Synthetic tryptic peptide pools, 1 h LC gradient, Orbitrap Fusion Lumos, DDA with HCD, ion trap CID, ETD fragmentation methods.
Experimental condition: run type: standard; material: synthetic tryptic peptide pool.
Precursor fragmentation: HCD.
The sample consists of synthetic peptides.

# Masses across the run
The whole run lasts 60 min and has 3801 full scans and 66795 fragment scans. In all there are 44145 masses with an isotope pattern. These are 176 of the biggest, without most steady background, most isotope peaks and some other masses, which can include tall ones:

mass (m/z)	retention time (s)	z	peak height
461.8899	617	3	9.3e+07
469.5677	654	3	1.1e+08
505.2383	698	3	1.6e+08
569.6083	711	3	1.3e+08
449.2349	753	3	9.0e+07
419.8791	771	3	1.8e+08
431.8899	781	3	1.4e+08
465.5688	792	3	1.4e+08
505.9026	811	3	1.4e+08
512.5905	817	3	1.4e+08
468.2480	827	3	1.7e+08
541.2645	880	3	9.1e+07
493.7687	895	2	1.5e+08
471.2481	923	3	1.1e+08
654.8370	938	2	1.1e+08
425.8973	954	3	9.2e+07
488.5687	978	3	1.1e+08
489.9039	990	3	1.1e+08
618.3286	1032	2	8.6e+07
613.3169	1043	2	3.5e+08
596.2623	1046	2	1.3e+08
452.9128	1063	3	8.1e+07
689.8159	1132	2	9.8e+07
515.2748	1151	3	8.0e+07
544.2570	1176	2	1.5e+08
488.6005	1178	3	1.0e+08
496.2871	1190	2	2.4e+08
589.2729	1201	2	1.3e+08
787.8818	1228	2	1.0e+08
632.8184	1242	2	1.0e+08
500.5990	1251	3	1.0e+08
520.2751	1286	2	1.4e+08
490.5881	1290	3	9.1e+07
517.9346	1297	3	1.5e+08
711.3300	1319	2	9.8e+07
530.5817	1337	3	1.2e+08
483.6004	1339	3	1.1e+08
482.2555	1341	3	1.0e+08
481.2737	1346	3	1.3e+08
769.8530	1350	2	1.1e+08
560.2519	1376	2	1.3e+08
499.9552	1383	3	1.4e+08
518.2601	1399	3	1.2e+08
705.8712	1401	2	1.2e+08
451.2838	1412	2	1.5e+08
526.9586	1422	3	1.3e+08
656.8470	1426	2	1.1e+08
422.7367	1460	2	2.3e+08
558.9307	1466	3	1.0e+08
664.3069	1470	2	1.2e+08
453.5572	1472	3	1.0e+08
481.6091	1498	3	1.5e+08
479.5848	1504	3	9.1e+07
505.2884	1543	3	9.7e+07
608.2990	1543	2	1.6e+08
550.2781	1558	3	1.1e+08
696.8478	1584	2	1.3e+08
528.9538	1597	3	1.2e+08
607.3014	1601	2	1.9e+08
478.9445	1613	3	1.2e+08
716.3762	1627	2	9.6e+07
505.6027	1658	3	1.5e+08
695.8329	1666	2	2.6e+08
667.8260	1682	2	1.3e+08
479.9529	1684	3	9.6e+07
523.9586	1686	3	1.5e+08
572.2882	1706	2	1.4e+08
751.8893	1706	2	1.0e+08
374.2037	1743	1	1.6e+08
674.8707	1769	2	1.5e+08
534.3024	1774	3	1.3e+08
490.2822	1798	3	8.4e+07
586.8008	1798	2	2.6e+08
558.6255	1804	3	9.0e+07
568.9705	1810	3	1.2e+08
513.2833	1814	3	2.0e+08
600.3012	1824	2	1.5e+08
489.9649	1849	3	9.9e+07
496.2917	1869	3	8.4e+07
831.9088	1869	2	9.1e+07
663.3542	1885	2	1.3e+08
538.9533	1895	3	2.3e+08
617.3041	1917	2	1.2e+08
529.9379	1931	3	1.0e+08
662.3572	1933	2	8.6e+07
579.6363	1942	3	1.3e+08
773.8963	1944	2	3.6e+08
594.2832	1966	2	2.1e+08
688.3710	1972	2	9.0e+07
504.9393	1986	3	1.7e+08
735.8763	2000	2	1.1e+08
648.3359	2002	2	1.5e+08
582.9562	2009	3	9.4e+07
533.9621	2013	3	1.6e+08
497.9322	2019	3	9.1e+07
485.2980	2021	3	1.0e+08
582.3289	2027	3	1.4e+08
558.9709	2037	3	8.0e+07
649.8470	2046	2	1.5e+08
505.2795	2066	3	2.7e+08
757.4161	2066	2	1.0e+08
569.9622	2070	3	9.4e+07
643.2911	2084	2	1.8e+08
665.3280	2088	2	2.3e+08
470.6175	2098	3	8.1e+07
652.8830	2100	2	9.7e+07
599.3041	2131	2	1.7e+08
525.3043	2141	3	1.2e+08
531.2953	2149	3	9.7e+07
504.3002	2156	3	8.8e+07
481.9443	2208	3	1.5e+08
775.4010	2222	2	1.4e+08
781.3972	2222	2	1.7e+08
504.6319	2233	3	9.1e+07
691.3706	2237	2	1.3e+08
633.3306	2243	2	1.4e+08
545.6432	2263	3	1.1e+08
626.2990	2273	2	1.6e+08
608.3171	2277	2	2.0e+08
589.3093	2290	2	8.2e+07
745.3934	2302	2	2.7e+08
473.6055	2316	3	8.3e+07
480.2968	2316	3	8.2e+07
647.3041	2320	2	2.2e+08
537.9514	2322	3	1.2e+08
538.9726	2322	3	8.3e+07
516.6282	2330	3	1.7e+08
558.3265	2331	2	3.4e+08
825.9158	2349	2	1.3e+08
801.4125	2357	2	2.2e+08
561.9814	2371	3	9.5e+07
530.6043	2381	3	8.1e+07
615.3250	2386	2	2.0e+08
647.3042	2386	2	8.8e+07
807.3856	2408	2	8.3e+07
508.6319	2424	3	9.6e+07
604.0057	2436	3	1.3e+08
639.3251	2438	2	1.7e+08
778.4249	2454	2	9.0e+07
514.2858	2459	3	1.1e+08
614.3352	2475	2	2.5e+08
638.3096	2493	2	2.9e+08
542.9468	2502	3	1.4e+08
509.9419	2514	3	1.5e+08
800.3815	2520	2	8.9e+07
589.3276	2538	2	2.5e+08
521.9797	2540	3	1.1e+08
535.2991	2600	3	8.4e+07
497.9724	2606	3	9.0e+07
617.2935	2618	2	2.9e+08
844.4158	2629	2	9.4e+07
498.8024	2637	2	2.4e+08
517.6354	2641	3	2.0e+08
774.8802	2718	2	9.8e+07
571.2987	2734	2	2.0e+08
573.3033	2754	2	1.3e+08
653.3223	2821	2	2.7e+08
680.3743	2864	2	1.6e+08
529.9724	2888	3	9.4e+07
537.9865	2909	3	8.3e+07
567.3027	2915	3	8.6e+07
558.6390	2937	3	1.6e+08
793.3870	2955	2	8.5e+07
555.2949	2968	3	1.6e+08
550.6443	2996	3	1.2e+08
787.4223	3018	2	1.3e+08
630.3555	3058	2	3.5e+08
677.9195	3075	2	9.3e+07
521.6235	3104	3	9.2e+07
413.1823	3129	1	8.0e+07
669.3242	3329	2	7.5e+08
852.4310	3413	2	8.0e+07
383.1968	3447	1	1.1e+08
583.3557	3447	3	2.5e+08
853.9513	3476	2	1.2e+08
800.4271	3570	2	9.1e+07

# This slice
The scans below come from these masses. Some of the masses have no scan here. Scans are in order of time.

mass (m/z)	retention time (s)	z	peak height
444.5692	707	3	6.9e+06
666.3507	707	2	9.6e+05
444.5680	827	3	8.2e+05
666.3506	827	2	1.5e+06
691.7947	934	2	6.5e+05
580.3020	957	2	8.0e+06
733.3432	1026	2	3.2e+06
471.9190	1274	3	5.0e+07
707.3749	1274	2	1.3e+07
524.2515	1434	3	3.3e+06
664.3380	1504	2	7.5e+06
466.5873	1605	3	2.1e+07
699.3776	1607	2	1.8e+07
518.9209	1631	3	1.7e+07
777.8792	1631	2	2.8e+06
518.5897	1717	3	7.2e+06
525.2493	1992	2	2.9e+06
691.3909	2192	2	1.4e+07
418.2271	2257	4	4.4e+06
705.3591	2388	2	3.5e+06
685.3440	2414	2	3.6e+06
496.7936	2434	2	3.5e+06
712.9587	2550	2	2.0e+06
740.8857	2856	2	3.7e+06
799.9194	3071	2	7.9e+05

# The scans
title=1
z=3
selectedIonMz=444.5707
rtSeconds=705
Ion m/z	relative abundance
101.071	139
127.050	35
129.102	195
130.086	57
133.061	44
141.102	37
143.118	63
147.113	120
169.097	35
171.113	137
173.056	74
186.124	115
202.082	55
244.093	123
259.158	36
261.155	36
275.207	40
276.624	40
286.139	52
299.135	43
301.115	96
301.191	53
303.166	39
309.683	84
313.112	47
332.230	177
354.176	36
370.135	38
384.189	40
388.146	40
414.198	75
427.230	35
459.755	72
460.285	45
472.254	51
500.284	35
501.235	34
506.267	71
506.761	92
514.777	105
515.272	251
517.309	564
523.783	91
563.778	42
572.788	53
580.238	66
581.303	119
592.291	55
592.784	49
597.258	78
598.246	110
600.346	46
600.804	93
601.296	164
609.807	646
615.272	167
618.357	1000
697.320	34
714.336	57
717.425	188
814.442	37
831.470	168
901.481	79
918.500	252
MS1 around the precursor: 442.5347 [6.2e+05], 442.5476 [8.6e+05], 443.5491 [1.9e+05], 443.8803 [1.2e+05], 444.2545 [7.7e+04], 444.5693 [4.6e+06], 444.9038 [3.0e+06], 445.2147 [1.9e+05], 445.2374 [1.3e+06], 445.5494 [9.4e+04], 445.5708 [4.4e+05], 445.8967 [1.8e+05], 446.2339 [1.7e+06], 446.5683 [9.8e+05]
What each peak is:
101.071  Imm-Q
129.102  y1-H2O
130.086  y1-NH3
143.118  a2
147.113  y1
171.113  b2
173.056  internal GD
186.124  internal GK
202.082  internal SN
244.093  internal DQ
259.158  y5++
275.207  y2
286.139  b3
301.115  internal GDQ
309.683  y6++
332.230  y3
388.146  internal GDQS
414.198  b4
459.755  y9++
460.285  y4
500.284  y5-NH3
501.235  b5
514.777  y10-H2O++
515.272  y10-NH3++
517.309  y5
523.783  y10++
572.788  y11-NH3++
581.303  y11++
597.258  b6-H2O
598.246  b6-NH3
600.346  y6-H2O
600.804  y12-H2O++
601.296  y12-NH3++
609.807  y12++
615.272  b6
618.357  y6
697.320  b7-NH3
714.336  b7
717.425  y7
814.442  y8-NH3
831.470  y8
901.481  y9-NH3
918.500  y9
Leading candidate: LGDQSNVTGQGKK
Match confidence: near certain, 99%
Alternative assignments: none found

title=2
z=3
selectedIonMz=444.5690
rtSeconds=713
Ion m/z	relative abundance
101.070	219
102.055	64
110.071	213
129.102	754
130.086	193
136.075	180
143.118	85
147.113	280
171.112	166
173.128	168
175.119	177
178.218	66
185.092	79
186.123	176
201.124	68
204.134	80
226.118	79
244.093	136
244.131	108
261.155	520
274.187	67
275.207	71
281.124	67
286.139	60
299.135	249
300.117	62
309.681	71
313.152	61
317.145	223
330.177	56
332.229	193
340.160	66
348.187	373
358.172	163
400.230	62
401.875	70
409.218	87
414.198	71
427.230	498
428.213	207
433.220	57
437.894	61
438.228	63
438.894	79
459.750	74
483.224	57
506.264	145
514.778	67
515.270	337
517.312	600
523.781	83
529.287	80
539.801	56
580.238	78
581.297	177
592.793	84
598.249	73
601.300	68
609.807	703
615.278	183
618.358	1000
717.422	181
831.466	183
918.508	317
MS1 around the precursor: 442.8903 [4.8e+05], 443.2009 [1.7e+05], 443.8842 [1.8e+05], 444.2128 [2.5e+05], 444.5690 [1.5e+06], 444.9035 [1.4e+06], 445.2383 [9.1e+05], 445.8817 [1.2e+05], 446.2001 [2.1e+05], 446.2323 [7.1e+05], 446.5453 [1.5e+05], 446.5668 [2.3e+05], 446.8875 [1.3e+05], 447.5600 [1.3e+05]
Same precursor as scan 1 and at about the same time. Shared peaks include scan 1's y6++, y7, y8, y9, y9++, y10++, y11++ and y12++.
What each peak is:
101.070  Imm-Q
129.102  y1-H2O
130.086  y1-NH3
143.118  a2
147.113  y1
171.112  b2
173.128  internal VT-CO
186.123  internal GK
201.124  internal VT
244.093  internal DQ
275.207  y2
286.139  b3
309.681  y6++
332.229  y3
414.198  b4
438.894  parent-NH3+++
459.750  y9++
483.224  b5-H2O
514.778  y10-H2O++
515.270  y10-NH3++
517.312  y5
523.781  y10++
581.297  y11++
598.249  b6-NH3
601.300  y12-NH3++
609.807  y12++
615.278  b6
618.358  y6
717.422  y7
831.466  y8
918.508  y9
Leading candidate: LGDQSNVTGQGKK
Match confidence: near certain, 99%
Alternative assignments: none found

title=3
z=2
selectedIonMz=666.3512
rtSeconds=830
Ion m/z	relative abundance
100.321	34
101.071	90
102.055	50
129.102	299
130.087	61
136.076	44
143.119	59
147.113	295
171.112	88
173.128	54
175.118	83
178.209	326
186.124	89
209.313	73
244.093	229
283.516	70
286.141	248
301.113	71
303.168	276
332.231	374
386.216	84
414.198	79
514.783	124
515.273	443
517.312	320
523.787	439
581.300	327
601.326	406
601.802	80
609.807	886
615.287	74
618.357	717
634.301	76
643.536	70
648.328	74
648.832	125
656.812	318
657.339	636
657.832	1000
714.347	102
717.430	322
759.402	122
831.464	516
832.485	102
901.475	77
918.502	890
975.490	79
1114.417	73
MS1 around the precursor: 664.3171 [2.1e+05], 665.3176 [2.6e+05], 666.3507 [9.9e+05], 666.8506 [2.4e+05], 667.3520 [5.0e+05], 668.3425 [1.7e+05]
Same neutral mass as scan 1, at another charge, but 2 min later. Shared peaks include that scan's y5, y6, y7, y8, y9, y10++, y11++ and y12++.
What each peak is:
101.071  Imm-Q
129.102  y1-H2O
130.087  y1-NH3
143.119  a2
147.113  y1
171.112  b2
186.124  internal GK
244.093  internal DQ
286.141  b3
301.113  internal GDQ
332.231  y3
414.198  b4
514.783  y10-H2O++
515.273  y10-NH3++
517.312  y5
523.787  y10++
581.300  y11++
601.326  y6-NH3
609.807  y12++
615.287  b6
618.357  y6
657.339  parent-H2O++
657.832  parent-NH3++
714.347  b7
717.430  y7
831.464  y8
901.475  y9-NH3
918.502  y9
Leading candidate: LGDQSNVTGQGKK
Match confidence: near certain, 99%
Alternative assignments: none found

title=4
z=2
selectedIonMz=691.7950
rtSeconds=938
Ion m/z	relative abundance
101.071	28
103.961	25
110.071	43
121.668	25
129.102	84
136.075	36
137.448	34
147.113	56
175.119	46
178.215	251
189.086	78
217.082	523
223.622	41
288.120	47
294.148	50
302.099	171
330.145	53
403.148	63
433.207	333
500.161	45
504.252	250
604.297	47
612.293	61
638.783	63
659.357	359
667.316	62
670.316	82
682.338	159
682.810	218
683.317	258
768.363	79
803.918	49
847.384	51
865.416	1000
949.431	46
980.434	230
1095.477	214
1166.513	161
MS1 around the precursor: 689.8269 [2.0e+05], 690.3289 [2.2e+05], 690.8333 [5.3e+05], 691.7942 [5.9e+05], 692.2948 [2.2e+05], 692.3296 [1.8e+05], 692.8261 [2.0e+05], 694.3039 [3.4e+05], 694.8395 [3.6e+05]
What each peak is:
136.075  Imm-Y
175.119  y1
189.086  a2
217.082  b2
288.120  b3
302.099  internal DAD
330.145  internal GNSA
403.148  b4
433.207  y8++
500.161  b5-H2O
504.252  y5
667.316  y6
768.363  y7
865.416  y8
980.434  y9
1095.477  y10
1166.513  y11
Leading candidate: TDADDPTYGNSAR
Match confidence: near certain, 99%
Alternative assignments: none found

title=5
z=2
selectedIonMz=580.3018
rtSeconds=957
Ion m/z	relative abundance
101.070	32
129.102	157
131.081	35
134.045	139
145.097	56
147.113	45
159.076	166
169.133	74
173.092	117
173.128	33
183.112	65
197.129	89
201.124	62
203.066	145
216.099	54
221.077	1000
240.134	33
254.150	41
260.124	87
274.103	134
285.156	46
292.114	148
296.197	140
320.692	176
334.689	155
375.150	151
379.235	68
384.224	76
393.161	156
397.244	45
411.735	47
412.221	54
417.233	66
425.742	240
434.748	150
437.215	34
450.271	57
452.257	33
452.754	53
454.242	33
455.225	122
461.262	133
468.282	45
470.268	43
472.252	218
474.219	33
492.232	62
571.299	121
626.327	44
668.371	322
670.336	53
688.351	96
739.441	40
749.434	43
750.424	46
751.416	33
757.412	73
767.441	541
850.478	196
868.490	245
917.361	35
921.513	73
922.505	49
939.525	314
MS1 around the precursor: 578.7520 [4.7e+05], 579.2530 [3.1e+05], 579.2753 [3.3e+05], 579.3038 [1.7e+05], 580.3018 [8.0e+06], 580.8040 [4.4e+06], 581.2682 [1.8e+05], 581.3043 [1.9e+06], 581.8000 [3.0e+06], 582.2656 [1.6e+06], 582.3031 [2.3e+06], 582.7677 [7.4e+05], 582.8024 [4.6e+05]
What each peak is:
101.070  Imm-Q
131.081  internal AS-CO
134.045  y1
145.097  internal TA-CO
159.076  internal AS
169.133  internal PV-CO
173.092  internal TA
173.128  internal VT-CO
183.112  internal VT-H2O
197.129  internal PV
201.124  internal VT
203.066  y2-H2O
216.099  internal QS
221.077  y2
240.134  b2-NH3
260.124  internal TAS
274.103  y3-H2O
285.156  b5++
292.114  y3
296.197  internal PVV
334.689  b6++
375.150  y4-H2O
384.224  b7++
393.161  y4
397.244  internal PVVT
412.221  internal SQPV
425.742  b8-H2O++
434.748  b8++
454.242  b4-H2O
455.225  b4-NH3
461.262  b9-H2O++
468.282  internal PVVTA
470.268  b9++
472.252  b4
474.219  y5-H2O
492.232  y5
571.299  parent-H2O++
668.371  b6
670.336  y7-H2O
688.351  y7
739.441  a7
749.434  b7-H2O
767.441  b7
850.478  b8-H2O
868.490  b8
921.513  b9-H2O
922.505  b9-NH3
939.525  b9
Leading candidate: KQSQPVVTASD
Match confidence: near certain, 99%
Alternative assignments: none found

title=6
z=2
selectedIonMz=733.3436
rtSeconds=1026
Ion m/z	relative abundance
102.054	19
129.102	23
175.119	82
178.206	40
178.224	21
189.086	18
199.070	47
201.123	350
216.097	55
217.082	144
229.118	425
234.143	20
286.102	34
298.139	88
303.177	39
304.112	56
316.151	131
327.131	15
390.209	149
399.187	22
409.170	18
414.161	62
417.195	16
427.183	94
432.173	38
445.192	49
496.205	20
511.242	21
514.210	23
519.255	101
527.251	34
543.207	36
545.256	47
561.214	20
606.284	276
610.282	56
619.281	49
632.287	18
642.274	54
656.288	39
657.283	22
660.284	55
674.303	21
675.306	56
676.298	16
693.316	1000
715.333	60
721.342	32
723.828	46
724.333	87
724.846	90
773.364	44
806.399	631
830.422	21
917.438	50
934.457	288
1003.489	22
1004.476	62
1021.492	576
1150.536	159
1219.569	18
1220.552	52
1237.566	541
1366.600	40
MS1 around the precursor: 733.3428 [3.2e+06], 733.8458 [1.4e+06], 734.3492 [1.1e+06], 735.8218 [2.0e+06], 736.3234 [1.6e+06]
What each peak is:
102.054  Imm-E
201.123  a2
216.097  y2-H2O
217.082  y2-NH3
229.118  b2
286.102  internal SES-H2O
298.139  b3-H2O
304.112  internal SES
316.151  b3
390.209  y3
417.195  a4
427.183  b4-H2O
432.173  internal SESQ
445.192  b4
514.210  b5-H2O
519.255  y4
606.284  y5
610.282  y11-H2O++
619.281  y11++
632.287  a6
642.274  b6-H2O
660.284  b6
675.306  y6-H2O
676.298  y6-H2O isotope
693.316  y6
724.333  parent-H2O++
724.846  parent-H2O++ isotope
773.364  b7
806.399  y7
917.438  y8-NH3
934.457  y8
1003.489  y9-H2O
1021.492  y9
1150.536  y10
1237.566  y11
1366.600  y12
Leading candidate: VESESQLSSERSQ
Match confidence: near certain, 99%
Alternative assignments: none found

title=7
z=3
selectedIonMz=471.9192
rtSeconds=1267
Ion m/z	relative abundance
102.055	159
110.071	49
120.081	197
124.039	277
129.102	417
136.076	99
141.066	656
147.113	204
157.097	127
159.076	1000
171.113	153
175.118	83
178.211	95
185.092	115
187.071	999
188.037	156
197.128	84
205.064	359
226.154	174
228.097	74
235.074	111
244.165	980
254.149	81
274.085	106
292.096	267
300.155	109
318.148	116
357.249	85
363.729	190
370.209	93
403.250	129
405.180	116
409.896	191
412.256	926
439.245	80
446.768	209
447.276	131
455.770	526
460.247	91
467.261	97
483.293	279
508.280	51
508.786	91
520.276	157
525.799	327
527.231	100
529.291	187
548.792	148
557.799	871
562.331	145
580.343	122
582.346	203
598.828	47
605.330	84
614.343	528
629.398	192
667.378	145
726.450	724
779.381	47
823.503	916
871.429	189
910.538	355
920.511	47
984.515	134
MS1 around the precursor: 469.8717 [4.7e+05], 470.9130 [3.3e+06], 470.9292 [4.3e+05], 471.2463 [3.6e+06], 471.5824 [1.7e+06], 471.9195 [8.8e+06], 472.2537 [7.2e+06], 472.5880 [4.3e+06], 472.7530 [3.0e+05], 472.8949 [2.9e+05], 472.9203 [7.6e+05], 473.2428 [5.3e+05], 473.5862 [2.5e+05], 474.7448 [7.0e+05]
What each peak is:
102.055  Imm-E
129.102  y1-H2O
147.113  y1
157.097  internal SP-CO
159.076  a2
171.113  internal LG
185.092  internal SP
187.071  b2
205.064  internal GM[+15.9949]
226.154  y2-H2O
235.074  internal M[+15.9949]S
244.165  y2
274.085  internal GM[+15.9949]S-H2O
292.096  internal GM[+15.9949]S
300.155  b3
318.148  internal LGM[+15.9949]
357.249  y3
363.729  y7++
370.209  internal PGSK
403.250  y8-H2O++
405.180  internal LGM[+15.9949]S
409.896  y12+++
412.256  y8++
446.768  y9-H2O++
447.276  y9-H2O++ isotope
455.770  y9++
467.261  internal PPGSK
483.293  internal PGSKI
525.799  y11-CH4SO++
529.291  y10++
548.792  y11-H2O++
557.799  y11++
580.343  internal PPGSKI
582.346  y12-CH4SO++
614.343  y12++
629.398  y6
726.450  y7
823.503  y8
910.538  y9
Leading candidate: GELGM[+15.9949]SPPGSKIPK
Match confidence: near certain, 99%
Alternative assignments: none found

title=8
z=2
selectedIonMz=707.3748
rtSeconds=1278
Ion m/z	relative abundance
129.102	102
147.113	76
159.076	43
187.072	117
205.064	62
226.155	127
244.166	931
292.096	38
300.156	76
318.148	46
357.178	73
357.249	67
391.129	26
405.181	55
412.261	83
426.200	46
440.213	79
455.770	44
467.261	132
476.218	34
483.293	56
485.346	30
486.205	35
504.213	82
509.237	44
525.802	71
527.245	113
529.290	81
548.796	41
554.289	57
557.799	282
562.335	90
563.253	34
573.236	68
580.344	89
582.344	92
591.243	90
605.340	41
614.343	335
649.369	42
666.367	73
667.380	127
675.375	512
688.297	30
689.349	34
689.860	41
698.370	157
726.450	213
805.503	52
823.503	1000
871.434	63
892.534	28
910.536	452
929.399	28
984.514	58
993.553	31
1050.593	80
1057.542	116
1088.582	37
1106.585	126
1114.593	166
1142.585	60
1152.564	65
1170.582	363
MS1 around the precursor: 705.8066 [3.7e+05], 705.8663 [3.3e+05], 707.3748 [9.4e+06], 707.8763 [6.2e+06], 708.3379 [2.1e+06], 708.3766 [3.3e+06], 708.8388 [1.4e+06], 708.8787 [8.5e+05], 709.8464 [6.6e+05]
Same neutral mass as scan 7, in a different charge state and at about the same time. Shared peaks include scan 7's y3, y7, y8, y9, y9++, y10++, y11++ and y12++.
What each peak is:
129.102  y1-H2O
147.113  y1
159.076  a2
187.072  b2
205.064  internal GM[+15.9949]
226.155  y2-H2O
244.166  y2
292.096  internal GM[+15.9949]S
300.156  b3
318.148  internal LGM[+15.9949]
357.178  b4
357.249  y3
405.181  internal LGM[+15.9949]S
440.213  b5-CH4SO
455.770  y9++
467.261  internal PPGSK
476.218  a5
483.293  internal PGSKI
485.346  y4
486.205  b5-H2O
504.213  b5
525.802  y11-CH4SO++
527.245  b6-CH4SO
529.290  y10++
548.796  y11-H2O++
557.799  y11++
563.253  a6
573.236  b6-H2O
580.344  internal PPGSKI
582.344  y12-CH4SO++
591.243  b6
605.340  y12-H2O++
614.343  y12++
675.375  parent-CH4SO++
688.297  b7
698.370  parent-H2O++
726.450  y7
823.503  y8
892.534  y9-H2O
910.536  y9
929.399  b10
1050.593  y11-CH4SO
1106.585  b12-CH4SO
1114.593  y11
1142.585  a12
1152.564  b12-H2O
1170.582  b12
Leading candidate: GELGM[+15.9949]SPPGSKIPK
Match confidence: near certain, 99%
Alternative assignments: none found

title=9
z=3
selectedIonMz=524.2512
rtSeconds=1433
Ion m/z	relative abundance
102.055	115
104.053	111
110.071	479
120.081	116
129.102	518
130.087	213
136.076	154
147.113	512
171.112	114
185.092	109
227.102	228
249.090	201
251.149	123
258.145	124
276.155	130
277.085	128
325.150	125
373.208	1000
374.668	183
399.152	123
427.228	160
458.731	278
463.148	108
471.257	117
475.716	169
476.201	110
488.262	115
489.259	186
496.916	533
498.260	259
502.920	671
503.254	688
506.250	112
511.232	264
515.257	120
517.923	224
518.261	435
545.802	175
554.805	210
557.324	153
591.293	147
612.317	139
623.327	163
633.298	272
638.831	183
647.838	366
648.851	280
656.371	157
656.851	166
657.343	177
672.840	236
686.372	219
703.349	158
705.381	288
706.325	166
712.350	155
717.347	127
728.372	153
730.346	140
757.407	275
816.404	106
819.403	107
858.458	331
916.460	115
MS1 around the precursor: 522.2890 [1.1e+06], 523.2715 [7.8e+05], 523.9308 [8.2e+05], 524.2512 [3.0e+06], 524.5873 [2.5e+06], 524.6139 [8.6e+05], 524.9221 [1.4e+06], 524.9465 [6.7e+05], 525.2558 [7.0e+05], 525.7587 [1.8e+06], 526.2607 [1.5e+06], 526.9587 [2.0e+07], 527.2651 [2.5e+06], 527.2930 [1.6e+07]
What each peak is:
102.055  Imm-E
104.053  Imm-M
110.071  Imm-H
129.102  y1-H2O
130.087  y1-NH3
147.113  y1
227.102  internal PE
249.090  a2
251.149  internal IH
258.145  y2-H2O
276.155  y2
277.085  b2
373.208  y3
399.152  b4-CH4SO
463.148  b4
489.259  y9-H2O++
498.260  y9++
502.920  parent-CH4SO+++
503.254  parent-CH4SO+++ isotope
545.802  y10-H2O++
554.805  y10++
557.324  y5
612.317  y11++
638.831  y12-H2O++
647.838  y12++
686.372  y6
703.349  y13-H2O++
712.350  y13++
757.407  y7
858.458  y8
Leading candidate: M[+15.9949]EADIHTAEALPEK
Match confidence: near certain, 99%
Alternative assignments: none found

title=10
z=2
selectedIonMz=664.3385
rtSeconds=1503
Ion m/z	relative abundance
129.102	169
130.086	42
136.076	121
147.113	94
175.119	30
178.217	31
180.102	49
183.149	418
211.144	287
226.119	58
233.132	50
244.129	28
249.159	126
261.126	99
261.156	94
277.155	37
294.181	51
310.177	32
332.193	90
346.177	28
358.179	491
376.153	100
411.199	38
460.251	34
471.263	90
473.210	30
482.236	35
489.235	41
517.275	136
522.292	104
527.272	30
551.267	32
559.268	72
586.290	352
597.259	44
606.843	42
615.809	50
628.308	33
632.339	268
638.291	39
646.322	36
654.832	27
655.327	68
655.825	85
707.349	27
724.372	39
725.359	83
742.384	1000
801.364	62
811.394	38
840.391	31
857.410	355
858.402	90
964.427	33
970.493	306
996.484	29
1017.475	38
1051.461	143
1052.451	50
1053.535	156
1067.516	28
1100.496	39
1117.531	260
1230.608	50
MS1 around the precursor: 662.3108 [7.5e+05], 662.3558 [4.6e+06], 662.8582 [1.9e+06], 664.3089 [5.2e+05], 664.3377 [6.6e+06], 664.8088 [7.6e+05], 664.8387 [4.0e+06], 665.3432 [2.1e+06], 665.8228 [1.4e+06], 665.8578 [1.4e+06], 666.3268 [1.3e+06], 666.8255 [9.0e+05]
What each peak is:
129.102  y1-H2O
130.086  y1-NH3
147.113  y1
183.149  a2
211.144  b2
226.119  internal PQ
233.132  internal LM[+15.9949]-CO
244.129  y2-NH3
261.126  internal LM[+15.9949]
261.156  y2
294.181  b3-CH4SO
332.193  y3
358.179  b3
376.153  internal M[+15.9949]ID
411.199  internal PQGQ
460.251  y4
471.263  b4
473.210  internal M[+15.9949]IDP
482.236  internal PQGQA
489.235  internal LM[+15.9949]ID
517.275  y5
522.292  b5-CH4SO
527.272  y10-CH4SO++
559.268  y10++
586.290  b5
615.809  y11++
628.308  y6-NH3
632.339  parent-CH4SO++
655.327  parent-H2O++
655.825  parent-NH3++
725.359  y7-NH3
742.384  y7
811.394  b7
840.391  y8-NH3
857.410  y8
858.402  y8 isotope
970.493  y9
996.484  b9
1053.535  y10-CH4SO
1067.516  b10
1100.496  y10-NH3
1117.531  y10
1230.608  y11
Leading candidate: PLM[+15.9949]IDPQGQANK
Match confidence: near certain, 99%
Alternative assignments: none found

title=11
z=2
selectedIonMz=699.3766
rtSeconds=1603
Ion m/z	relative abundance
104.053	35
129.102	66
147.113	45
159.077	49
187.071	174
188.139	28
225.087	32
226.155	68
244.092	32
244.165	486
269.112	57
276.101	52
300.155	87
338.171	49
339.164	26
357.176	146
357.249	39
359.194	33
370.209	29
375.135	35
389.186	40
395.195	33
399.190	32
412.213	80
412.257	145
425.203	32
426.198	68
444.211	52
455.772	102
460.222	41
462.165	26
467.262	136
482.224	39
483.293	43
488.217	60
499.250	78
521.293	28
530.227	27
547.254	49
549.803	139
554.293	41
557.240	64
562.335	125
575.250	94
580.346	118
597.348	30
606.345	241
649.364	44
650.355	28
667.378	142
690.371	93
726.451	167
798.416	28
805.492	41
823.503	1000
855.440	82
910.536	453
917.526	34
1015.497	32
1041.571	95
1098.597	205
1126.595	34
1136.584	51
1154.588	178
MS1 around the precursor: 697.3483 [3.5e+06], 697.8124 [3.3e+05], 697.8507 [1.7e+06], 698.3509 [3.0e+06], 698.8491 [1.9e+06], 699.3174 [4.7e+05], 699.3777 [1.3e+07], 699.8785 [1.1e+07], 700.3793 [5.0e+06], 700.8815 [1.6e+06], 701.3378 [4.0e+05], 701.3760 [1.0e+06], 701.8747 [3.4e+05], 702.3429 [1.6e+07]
Against scan 8, this peptide measures about 16.00 Da lighter. Shared peaks include scan 8's b4, y1, y2, y3, y7, y8, y9 and y9++. Shifted by that mass, divided by the ion's charge: scan 8's b5 to 488.217, b6 to 575.250, b12 to 1154.588, y10++ to 521.293, y11 to 1098.597.
What each peak is:
104.053  Imm-M
129.102  y1-H2O
147.113  y1
159.077  a2
187.071  b2
226.155  y2-H2O
244.165  y2
276.101  internal GMS
300.155  b3
339.164  b4-H2O
357.176  b4
357.249  y3
370.209  internal PGSK
389.186  internal LGMS
412.257  y8++
455.772  y9++
460.222  a5
467.262  internal PPGSK
483.293  internal PGSKI
488.217  b5
521.293  y10++
547.254  a6
549.803  y11++
557.240  b6-H2O
575.250  b6
580.346  internal PPGSKI
606.345  y12++
690.371  parent-H2O++
726.451  y7
805.492  y8-H2O
823.503  y8
910.536  y9
1041.571  y10
1098.597  y11
1126.595  a12
1136.584  b12-H2O
1154.588  b12
Leading candidate: GELGMSPPGSKIPK
Match confidence: near certain, 99%
Alternative assignments: none found

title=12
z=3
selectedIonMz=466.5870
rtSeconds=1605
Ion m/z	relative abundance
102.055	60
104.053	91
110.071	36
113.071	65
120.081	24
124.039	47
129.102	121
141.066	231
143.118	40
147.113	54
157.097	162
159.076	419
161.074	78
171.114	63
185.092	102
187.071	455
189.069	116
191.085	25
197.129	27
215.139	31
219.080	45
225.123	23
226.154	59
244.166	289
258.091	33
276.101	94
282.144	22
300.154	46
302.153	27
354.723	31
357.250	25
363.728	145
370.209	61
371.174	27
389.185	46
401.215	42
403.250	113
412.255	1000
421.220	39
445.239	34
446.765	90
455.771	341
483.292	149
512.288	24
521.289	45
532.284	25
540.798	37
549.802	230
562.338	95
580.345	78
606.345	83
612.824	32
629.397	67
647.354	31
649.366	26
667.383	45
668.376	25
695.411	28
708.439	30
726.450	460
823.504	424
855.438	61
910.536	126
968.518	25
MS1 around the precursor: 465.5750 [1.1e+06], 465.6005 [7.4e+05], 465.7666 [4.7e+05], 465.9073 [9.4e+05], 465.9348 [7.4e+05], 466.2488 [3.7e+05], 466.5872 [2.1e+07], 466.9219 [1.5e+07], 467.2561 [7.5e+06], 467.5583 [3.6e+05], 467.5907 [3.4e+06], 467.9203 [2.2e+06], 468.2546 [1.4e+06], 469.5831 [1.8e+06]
Same neutral mass as scan 11, at another charge and at about the same time. Shared peaks include scan 11's y7, y8, y8++, y9, y9++, y10++, y11++ and y12++.
What each peak is:
102.055  Imm-E
104.053  Imm-M
129.102  y1-H2O
143.118  internal LG-CO
147.113  y1
157.097  internal SP-CO
159.076  a2
161.074  internal GM-CO
171.114  internal LG
185.092  internal SP
187.071  b2
189.069  internal GM
191.085  internal MS-CO
219.080  internal MS
226.154  y2-H2O
244.166  y2
258.091  internal GMS-H2O
276.101  internal GMS
282.144  b3-H2O
300.154  b3
302.153  internal LGM
354.723  y7-H2O++
357.250  y3
363.728  y7++
370.209  internal PGSK
389.185  internal LGMS
403.250  y8-H2O++
412.255  y8++
446.765  y9-H2O++
455.771  y9++
483.292  internal PGSKI
512.288  y10-H2O++
521.289  y10++
540.798  y11-H2O++
549.802  y11++
580.345  internal PPGSKI
606.345  y12++
629.397  y6
708.439  y7-H2O
726.450  y7
823.504  y8
910.536  y9
Leading candidate: GELGMSPPGSKIPK
Match confidence: near certain, 99%
Alternative assignments: none found

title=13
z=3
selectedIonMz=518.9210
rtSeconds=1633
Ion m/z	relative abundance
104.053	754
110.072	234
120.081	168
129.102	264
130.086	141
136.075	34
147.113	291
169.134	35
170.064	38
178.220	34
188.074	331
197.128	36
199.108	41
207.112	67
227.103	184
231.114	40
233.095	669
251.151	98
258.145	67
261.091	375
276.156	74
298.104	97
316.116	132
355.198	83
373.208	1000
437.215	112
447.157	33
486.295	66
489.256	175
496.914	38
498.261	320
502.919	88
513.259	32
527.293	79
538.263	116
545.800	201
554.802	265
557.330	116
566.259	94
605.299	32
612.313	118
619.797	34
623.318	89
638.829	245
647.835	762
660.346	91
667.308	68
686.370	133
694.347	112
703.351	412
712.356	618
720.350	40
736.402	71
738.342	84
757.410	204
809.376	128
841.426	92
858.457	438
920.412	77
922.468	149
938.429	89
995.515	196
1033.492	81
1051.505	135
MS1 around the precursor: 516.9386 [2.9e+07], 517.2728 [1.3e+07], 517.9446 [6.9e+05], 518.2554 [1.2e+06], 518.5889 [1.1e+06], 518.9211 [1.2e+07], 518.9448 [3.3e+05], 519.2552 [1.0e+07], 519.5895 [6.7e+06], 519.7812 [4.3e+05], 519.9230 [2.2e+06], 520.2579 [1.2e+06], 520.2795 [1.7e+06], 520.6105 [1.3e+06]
Against scan 9, this peptide measures about 15.99 Da lighter. Shared peaks include scan 9's y6, y7, y8, y9++, y10++, y11++, y12++ and y13++. Moved by the same mass: that scan's b2 to 261.091, b4 to 447.157.
What each peak is:
104.053  Imm-M
110.072  Imm-H
129.102  y1-H2O
130.086  y1-NH3
147.113  y1
199.108  internal PE-CO
227.103  internal PE
233.095  a2
251.151  internal IH
258.145  y2-H2O
261.091  b2
276.156  y2
298.104  internal EAD-H2O
316.116  internal EAD
355.198  y3-H2O
373.208  y3
437.215  internal ADIH
447.157  b4
486.295  y4
489.256  y9-H2O++
498.261  y9++
545.800  y10-H2O++
554.802  y10++
557.330  y5
612.313  y11++
638.829  y12-H2O++
647.835  y12++
686.370  y6
703.351  y13-H2O++
712.356  y13++
757.410  y7
841.426  y8-NH3
858.457  y8
995.515  y9
Leading candidate: MEADIHTAEALPEK
Match confidence: near certain, 99%
Alternative assignments: none found

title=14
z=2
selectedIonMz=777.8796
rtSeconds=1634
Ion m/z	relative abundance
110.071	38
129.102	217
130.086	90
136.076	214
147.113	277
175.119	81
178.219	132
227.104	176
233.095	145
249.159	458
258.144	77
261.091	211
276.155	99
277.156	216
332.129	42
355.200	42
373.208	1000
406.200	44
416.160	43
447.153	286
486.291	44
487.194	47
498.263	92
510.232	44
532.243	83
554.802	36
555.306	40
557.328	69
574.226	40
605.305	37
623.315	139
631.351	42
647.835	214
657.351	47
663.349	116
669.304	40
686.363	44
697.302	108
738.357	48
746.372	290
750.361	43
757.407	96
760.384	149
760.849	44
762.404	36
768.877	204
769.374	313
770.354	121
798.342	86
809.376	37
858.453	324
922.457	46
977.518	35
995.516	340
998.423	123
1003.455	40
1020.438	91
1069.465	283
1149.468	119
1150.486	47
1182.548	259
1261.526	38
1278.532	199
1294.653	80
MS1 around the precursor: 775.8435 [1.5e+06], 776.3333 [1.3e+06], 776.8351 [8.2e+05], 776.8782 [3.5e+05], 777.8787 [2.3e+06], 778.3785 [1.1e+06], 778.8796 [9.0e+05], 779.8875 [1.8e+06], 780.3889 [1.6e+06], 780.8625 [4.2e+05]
Same neutral mass as scan 13, in a different charge state and at about the same time. Shared peaks include scan 13's y5, y6, y7, y8, y9, y9++, y10++ and y12++.
What each peak is:
110.071  Imm-H
129.102  y1-H2O
130.086  y1-NH3
147.113  y1
227.104  internal PE
233.095  a2
258.144  y2-H2O
261.091  b2
276.155  y2
332.129  b3
355.200  y3-H2O
373.208  y3
447.153  b4
486.291  y4
498.263  y9++
554.802  y10++
555.306  y10++ isotope
557.328  y5
647.835  y12++
669.304  a6
686.363  y6
697.302  b6
757.407  y7
768.877  parent-H2O++
769.374  parent-NH3++
770.354  a7
798.342  b7
858.453  y8
977.518  y9-H2O
995.516  y9
998.423  b9
1069.465  b10
1182.548  b11
1294.653  y12
Leading candidate: MEADIHTAEALPEK
Match confidence: near certain, 99%
Alternative assignments: none found

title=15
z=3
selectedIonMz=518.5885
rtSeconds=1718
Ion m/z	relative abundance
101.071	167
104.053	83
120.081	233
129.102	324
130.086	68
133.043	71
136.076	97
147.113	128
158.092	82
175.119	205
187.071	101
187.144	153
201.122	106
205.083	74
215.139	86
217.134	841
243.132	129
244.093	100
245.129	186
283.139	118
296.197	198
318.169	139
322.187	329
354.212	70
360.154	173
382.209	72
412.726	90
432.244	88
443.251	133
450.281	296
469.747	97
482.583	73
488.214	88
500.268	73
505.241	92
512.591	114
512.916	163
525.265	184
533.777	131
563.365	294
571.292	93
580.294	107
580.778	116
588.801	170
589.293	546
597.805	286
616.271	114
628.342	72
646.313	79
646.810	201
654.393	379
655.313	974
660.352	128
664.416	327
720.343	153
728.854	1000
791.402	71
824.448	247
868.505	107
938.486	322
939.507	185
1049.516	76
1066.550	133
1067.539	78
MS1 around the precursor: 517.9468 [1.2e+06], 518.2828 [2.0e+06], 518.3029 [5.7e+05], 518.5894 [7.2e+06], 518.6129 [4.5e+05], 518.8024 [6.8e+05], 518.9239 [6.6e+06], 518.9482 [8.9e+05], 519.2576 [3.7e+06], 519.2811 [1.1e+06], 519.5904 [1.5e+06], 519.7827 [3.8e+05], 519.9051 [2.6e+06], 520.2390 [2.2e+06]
What each peak is:
101.071  Imm-Q
120.081  Imm-F
133.043  Imm-C(cam)
158.092  y1-NH3
175.119  y1
187.144  internal TL-CO
215.139  internal TL
217.134  a2
244.093  internal DQ
245.129  b2
322.187  y2
360.154  b3
412.726  y6++
450.281  y3
469.747  y7++
488.214  b4
512.591  parent-H2O+++
512.916  parent-NH3+++
525.265  y8-NH3++
533.777  y8++
563.365  y4
588.801  y9-H2O++
589.293  y9-NH3++
597.805  y9++
616.271  b5
646.313  y10-H2O++
646.810  y10-NH3++
655.313  y10++
664.416  y5
720.343  y11-NH3++
728.854  y11++
824.448  y6
938.486  y7
1049.516  y8-NH3
1066.550  y8
1067.539  y8 isotope
Leading candidate: PFDQQNC[+57.0215]TLKFR
Match confidence: near certain, 99%
Alternative assignments: none found

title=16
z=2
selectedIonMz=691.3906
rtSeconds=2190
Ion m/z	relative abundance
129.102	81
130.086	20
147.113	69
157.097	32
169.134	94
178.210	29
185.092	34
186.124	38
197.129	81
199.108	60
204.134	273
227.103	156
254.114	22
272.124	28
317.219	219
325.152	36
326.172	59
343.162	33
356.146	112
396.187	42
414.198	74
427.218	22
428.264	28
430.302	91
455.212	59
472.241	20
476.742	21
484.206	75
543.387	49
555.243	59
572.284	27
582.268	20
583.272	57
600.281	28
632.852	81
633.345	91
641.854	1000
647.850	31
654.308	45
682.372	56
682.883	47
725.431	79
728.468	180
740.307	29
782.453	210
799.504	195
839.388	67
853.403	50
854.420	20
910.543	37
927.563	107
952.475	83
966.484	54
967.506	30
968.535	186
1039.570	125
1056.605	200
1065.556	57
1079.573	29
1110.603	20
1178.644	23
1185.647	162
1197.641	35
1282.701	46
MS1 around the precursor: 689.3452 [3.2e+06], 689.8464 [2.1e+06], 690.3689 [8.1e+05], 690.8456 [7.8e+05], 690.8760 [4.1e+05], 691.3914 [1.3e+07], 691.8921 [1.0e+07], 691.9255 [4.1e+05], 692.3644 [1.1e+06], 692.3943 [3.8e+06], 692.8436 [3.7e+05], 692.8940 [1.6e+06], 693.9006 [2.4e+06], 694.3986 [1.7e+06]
What each peak is:
129.102  y1-H2O
130.086  y1-NH3
147.113  y1
169.134  a2
186.124  y2-H2O
197.129  b2
199.108  internal PE-CO
204.134  y2
227.103  internal PE
317.219  y3
326.172  b3
356.146  internal PEE
427.218  a4
430.302  y4
455.212  b4
484.206  internal PEEQ
543.387  y5
555.243  internal PEEQA
583.272  b5
632.852  y12-H2O++
633.345  y12-NH3++
641.854  y12++
654.308  b6
728.468  y7
799.504  y8
839.388  b8
910.543  y9-NH3
927.563  y9
952.475  b9
1039.570  y10-NH3
1056.605  y10
1065.556  b10
1178.644  b11
1185.647  y11
1282.701  y12
Leading candidate: VPEEQAGQLLLGK
Match confidence: near certain, 99%
Alternative assignments: none found

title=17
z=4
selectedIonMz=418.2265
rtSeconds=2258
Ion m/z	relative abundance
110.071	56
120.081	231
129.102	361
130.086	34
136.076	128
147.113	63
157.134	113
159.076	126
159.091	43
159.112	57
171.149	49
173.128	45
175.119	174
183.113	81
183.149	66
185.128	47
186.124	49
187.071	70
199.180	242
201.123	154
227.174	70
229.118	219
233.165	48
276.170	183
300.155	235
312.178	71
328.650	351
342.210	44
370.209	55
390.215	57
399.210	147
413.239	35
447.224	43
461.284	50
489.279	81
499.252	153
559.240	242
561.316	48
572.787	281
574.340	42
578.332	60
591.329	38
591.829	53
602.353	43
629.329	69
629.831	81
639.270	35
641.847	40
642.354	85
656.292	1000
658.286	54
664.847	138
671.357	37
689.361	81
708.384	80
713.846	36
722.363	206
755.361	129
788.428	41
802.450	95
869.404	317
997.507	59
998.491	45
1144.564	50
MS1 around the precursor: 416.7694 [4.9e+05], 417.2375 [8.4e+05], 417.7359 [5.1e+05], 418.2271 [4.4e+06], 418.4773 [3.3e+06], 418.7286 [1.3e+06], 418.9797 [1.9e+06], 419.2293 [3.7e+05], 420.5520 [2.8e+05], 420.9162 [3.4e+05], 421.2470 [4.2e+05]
What each peak is:
110.071  Imm-H
120.081  Imm-F
157.134  internal AI-CO
159.076  internal DA-CO
175.119  y1
185.128  internal AI
187.071  internal DA
199.180  a2
201.123  internal LD-CO
227.174  b2
229.118  internal LD
276.170  internal FK
300.155  internal LDA
312.178  y2
328.650  y5++
342.210  internal KNV
390.215  internal FKN
399.210  y3
413.239  b4
447.224  internal DAIF
489.279  internal FKNV
499.252  y8++
559.240  y4
572.787  y9++
629.329  y10++
629.831  y10++ isotope
639.270  y5-NH3
656.292  y5
664.847  y11++
713.846  y12-NH3++
722.363  y12++
755.361  y6
869.404  y7
997.507  y8
1144.564  y9
Leading candidate: ILDAIFKNVPC[+57.0215]SHR
Match confidence: near certain, 99%
Alternative assignments: none found

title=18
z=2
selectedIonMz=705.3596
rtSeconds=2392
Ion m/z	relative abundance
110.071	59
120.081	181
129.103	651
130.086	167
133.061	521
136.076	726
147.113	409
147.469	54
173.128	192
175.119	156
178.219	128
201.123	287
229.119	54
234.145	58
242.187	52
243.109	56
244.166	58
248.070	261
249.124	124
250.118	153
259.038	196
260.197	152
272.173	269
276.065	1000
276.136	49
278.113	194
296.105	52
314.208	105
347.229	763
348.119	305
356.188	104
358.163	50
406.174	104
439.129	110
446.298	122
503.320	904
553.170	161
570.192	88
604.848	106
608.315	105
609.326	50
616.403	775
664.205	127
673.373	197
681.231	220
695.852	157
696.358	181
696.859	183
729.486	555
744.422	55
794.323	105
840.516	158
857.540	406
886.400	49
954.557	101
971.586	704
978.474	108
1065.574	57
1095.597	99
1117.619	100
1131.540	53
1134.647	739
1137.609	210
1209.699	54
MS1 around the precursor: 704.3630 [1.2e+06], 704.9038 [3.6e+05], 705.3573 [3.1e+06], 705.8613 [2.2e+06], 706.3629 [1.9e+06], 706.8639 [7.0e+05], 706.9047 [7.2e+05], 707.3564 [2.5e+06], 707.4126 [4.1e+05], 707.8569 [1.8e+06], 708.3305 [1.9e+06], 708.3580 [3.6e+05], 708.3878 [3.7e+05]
What each peak is:
129.103  y1-H2O
130.086  y1-NH3
136.076  Imm-Y
147.113  y1
173.128  internal SI-CO
201.123  internal SI
242.187  y2-H2O
243.109  internal NQ
248.070  a2
250.118  internal YN-CO
260.197  y2
276.065  b2
278.113  internal YN
347.229  y3
356.188  internal NQI
406.174  internal YNQ
439.129  b3
446.298  y4
503.320  y5
553.170  b4
616.403  y6
664.205  b5-NH3
681.231  b5
696.358  parent-H2O++
696.859  parent-H2O++ isotope
729.486  y7
840.516  y8-NH3
857.540  y8
954.557  y9-NH3
971.586  y9
1117.619  y10-NH3
1134.647  y10
Leading candidate: DC[+57.0215]YNQIIGVSIK
Match confidence: near certain, 99%
Alternative assignments: none found

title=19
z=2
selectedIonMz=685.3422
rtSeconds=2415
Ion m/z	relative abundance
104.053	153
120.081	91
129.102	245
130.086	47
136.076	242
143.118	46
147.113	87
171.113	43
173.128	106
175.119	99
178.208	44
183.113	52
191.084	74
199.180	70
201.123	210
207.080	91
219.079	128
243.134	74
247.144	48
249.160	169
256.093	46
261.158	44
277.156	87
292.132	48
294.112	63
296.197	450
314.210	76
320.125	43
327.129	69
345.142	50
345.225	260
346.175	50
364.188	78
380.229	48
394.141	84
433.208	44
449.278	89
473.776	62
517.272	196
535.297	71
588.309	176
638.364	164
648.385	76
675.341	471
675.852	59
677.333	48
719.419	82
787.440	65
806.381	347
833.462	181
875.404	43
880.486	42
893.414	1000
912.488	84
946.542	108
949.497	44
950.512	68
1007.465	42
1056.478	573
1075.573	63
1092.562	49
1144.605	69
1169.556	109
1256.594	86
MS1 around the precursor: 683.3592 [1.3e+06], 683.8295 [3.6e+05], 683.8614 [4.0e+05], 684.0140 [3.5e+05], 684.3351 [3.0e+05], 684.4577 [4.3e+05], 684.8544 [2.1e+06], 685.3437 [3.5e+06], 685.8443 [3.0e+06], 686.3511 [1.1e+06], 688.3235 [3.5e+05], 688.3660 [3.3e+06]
What each peak is:
104.053  Imm-M
136.076  Imm-Y
143.118  internal GL-CO
171.113  internal GL
173.128  a2
175.119  y1
183.113  b2-H2O
191.084  internal SM-CO
201.123  b2
219.079  internal SM
249.160  internal LY-CO
277.156  internal LY
296.197  b3-H2O
314.210  b3
345.225  y3
346.175  internal SLY-H2O
364.188  internal SLY
517.272  y5
588.309  y6
675.341  y7
677.333  b6-H2O
806.381  y8
875.404  y9-H2O
893.414  y9
1056.478  y10
1169.556  y11
1256.594  y12
Leading candidate: LSLYSMSAGDGLR
Match confidence: near certain, 99%
Alternative assignments: none found

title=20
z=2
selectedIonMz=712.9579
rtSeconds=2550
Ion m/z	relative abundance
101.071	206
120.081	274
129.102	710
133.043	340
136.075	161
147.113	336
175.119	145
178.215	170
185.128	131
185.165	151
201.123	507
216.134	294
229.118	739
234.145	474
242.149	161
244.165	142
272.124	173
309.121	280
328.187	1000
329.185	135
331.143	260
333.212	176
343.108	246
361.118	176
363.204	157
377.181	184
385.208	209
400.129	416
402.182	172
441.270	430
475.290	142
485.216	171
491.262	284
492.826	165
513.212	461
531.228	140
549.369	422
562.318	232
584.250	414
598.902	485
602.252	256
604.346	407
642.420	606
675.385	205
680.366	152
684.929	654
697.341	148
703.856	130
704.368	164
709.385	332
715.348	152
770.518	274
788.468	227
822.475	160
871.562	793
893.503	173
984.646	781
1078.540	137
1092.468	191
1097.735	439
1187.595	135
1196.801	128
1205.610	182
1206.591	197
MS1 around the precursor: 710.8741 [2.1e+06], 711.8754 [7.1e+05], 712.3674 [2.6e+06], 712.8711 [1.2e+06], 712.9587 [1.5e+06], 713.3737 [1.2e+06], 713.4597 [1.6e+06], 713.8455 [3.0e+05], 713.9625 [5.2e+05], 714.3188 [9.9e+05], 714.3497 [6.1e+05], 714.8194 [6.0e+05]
What each peak is:
129.102  y1-H2O
147.113  y1
201.123  a2
216.134  y2-H2O
229.118  b2
234.145  y2
328.187  b3
329.185  b3 isotope
333.212  y3
441.270  b4
492.826  y9++
549.369  y10++
598.902  y11++
642.420  y6
770.518  y7
871.562  y8
984.646  y9
1097.735  y10
1196.801  y11
Leading candidate: DIVILTKPLVVSK
Match confidence: near certain, 99%
Alternative assignments: none found

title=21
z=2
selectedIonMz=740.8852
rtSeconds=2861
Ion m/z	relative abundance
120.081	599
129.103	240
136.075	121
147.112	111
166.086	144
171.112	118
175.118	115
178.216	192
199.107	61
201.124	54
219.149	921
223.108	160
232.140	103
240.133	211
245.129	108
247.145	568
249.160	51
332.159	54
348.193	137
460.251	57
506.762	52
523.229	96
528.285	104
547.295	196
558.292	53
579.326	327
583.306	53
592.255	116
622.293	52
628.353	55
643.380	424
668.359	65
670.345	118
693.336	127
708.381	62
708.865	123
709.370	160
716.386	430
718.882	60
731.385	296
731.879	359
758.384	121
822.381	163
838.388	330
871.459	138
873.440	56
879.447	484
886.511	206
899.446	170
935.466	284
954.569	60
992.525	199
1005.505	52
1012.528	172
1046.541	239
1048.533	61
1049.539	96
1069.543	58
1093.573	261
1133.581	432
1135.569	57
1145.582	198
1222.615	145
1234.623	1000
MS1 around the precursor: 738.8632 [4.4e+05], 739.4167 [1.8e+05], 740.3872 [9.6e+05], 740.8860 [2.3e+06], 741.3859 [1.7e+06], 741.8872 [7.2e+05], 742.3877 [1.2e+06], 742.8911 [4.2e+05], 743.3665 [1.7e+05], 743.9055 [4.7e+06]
What each peak is:
120.081  Imm-F
166.086  y1
171.112  internal LG
201.124  internal VT
219.149  a2
223.108  y2
247.145  b2
348.193  b3
558.292  y10-H2O++
643.380  y6
731.879  parent-H2O++
838.388  b7
886.511  y8
1046.541  y9
1133.581  y10
1145.582  b10
1234.623  y11
Leading candidate: FVTSC[+57.0215]SRPPLLGF
Match confidence: near certain, 99%
Alternative assignments: none found

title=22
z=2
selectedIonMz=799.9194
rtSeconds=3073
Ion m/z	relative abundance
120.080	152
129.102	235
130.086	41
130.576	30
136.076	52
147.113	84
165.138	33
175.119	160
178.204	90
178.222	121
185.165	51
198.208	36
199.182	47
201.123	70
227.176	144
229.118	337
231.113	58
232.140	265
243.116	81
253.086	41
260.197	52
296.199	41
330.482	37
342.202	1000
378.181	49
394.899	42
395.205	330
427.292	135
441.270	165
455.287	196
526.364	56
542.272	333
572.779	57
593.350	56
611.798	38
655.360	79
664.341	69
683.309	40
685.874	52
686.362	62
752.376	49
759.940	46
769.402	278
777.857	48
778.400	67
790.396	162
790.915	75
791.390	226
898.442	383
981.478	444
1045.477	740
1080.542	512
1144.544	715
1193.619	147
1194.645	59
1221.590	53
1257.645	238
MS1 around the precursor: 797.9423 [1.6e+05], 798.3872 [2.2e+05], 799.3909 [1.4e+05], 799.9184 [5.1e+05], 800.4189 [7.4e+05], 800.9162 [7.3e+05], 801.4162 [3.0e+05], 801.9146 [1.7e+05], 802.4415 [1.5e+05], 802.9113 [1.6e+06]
What each peak is:
120.080  Imm-F
136.076  Imm-Y
175.119  y1
199.182  internal LL-CO
201.123  a2
227.176  internal LL
229.118  b2
232.140  y2
342.202  b3
378.181  y3-NH3
395.205  y3
427.292  a4
441.270  internal DLLV
455.287  b4
542.272  y4
572.779  y9++
655.360  y5
752.376  y6-NH3
769.402  y6
790.915  parent-H2O++
898.442  y7
981.478  y8-CH4SO
1045.477  y8
1080.542  y9-CH4SO
1144.544  y9
1193.619  y10-CH4SO
Leading candidate: LDLLVM[+15.9949]ENLFYGR
Match confidence: near certain, 99%
Alternative assignments: none found

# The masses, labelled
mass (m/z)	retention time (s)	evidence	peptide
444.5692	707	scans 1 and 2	LGDQSNVTGQGKK
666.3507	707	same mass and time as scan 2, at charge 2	LGDQSNVTGQGKK
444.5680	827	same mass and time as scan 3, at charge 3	LGDQSNVTGQGKK
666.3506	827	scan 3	LGDQSNVTGQGKK
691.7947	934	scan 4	TDADDPTYGNSAR
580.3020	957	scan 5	KQSQPVVTASD
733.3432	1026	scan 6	VESESQLSSERSQ
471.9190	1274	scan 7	GELGM[+15.9949]SPPGSKIPK
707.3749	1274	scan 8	GELGM[+15.9949]SPPGSKIPK
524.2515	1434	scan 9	M[+15.9949]EADIHTAEALPEK
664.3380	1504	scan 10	PLM[+15.9949]IDPQGQANK
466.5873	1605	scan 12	GELGMSPPGSKIPK
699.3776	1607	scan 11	GELGMSPPGSKIPK
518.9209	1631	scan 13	MEADIHTAEALPEK
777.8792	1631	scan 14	MEADIHTAEALPEK
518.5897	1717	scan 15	PFDQQNC[+57.0215]TLKFR
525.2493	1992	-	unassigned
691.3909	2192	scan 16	VPEEQAGQLLLGK
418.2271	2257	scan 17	ILDAIFKNVPC[+57.0215]SHR
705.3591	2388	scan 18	DC[+57.0215]YNQIIGVSIK
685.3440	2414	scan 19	LSLYSMSAGDGLR
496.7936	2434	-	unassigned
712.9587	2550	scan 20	DIVILTKPLVVSK
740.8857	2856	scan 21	FVTSC[+57.0215]SRPPLLGF
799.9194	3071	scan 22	LDLLVM[+15.9949]ENLFYGR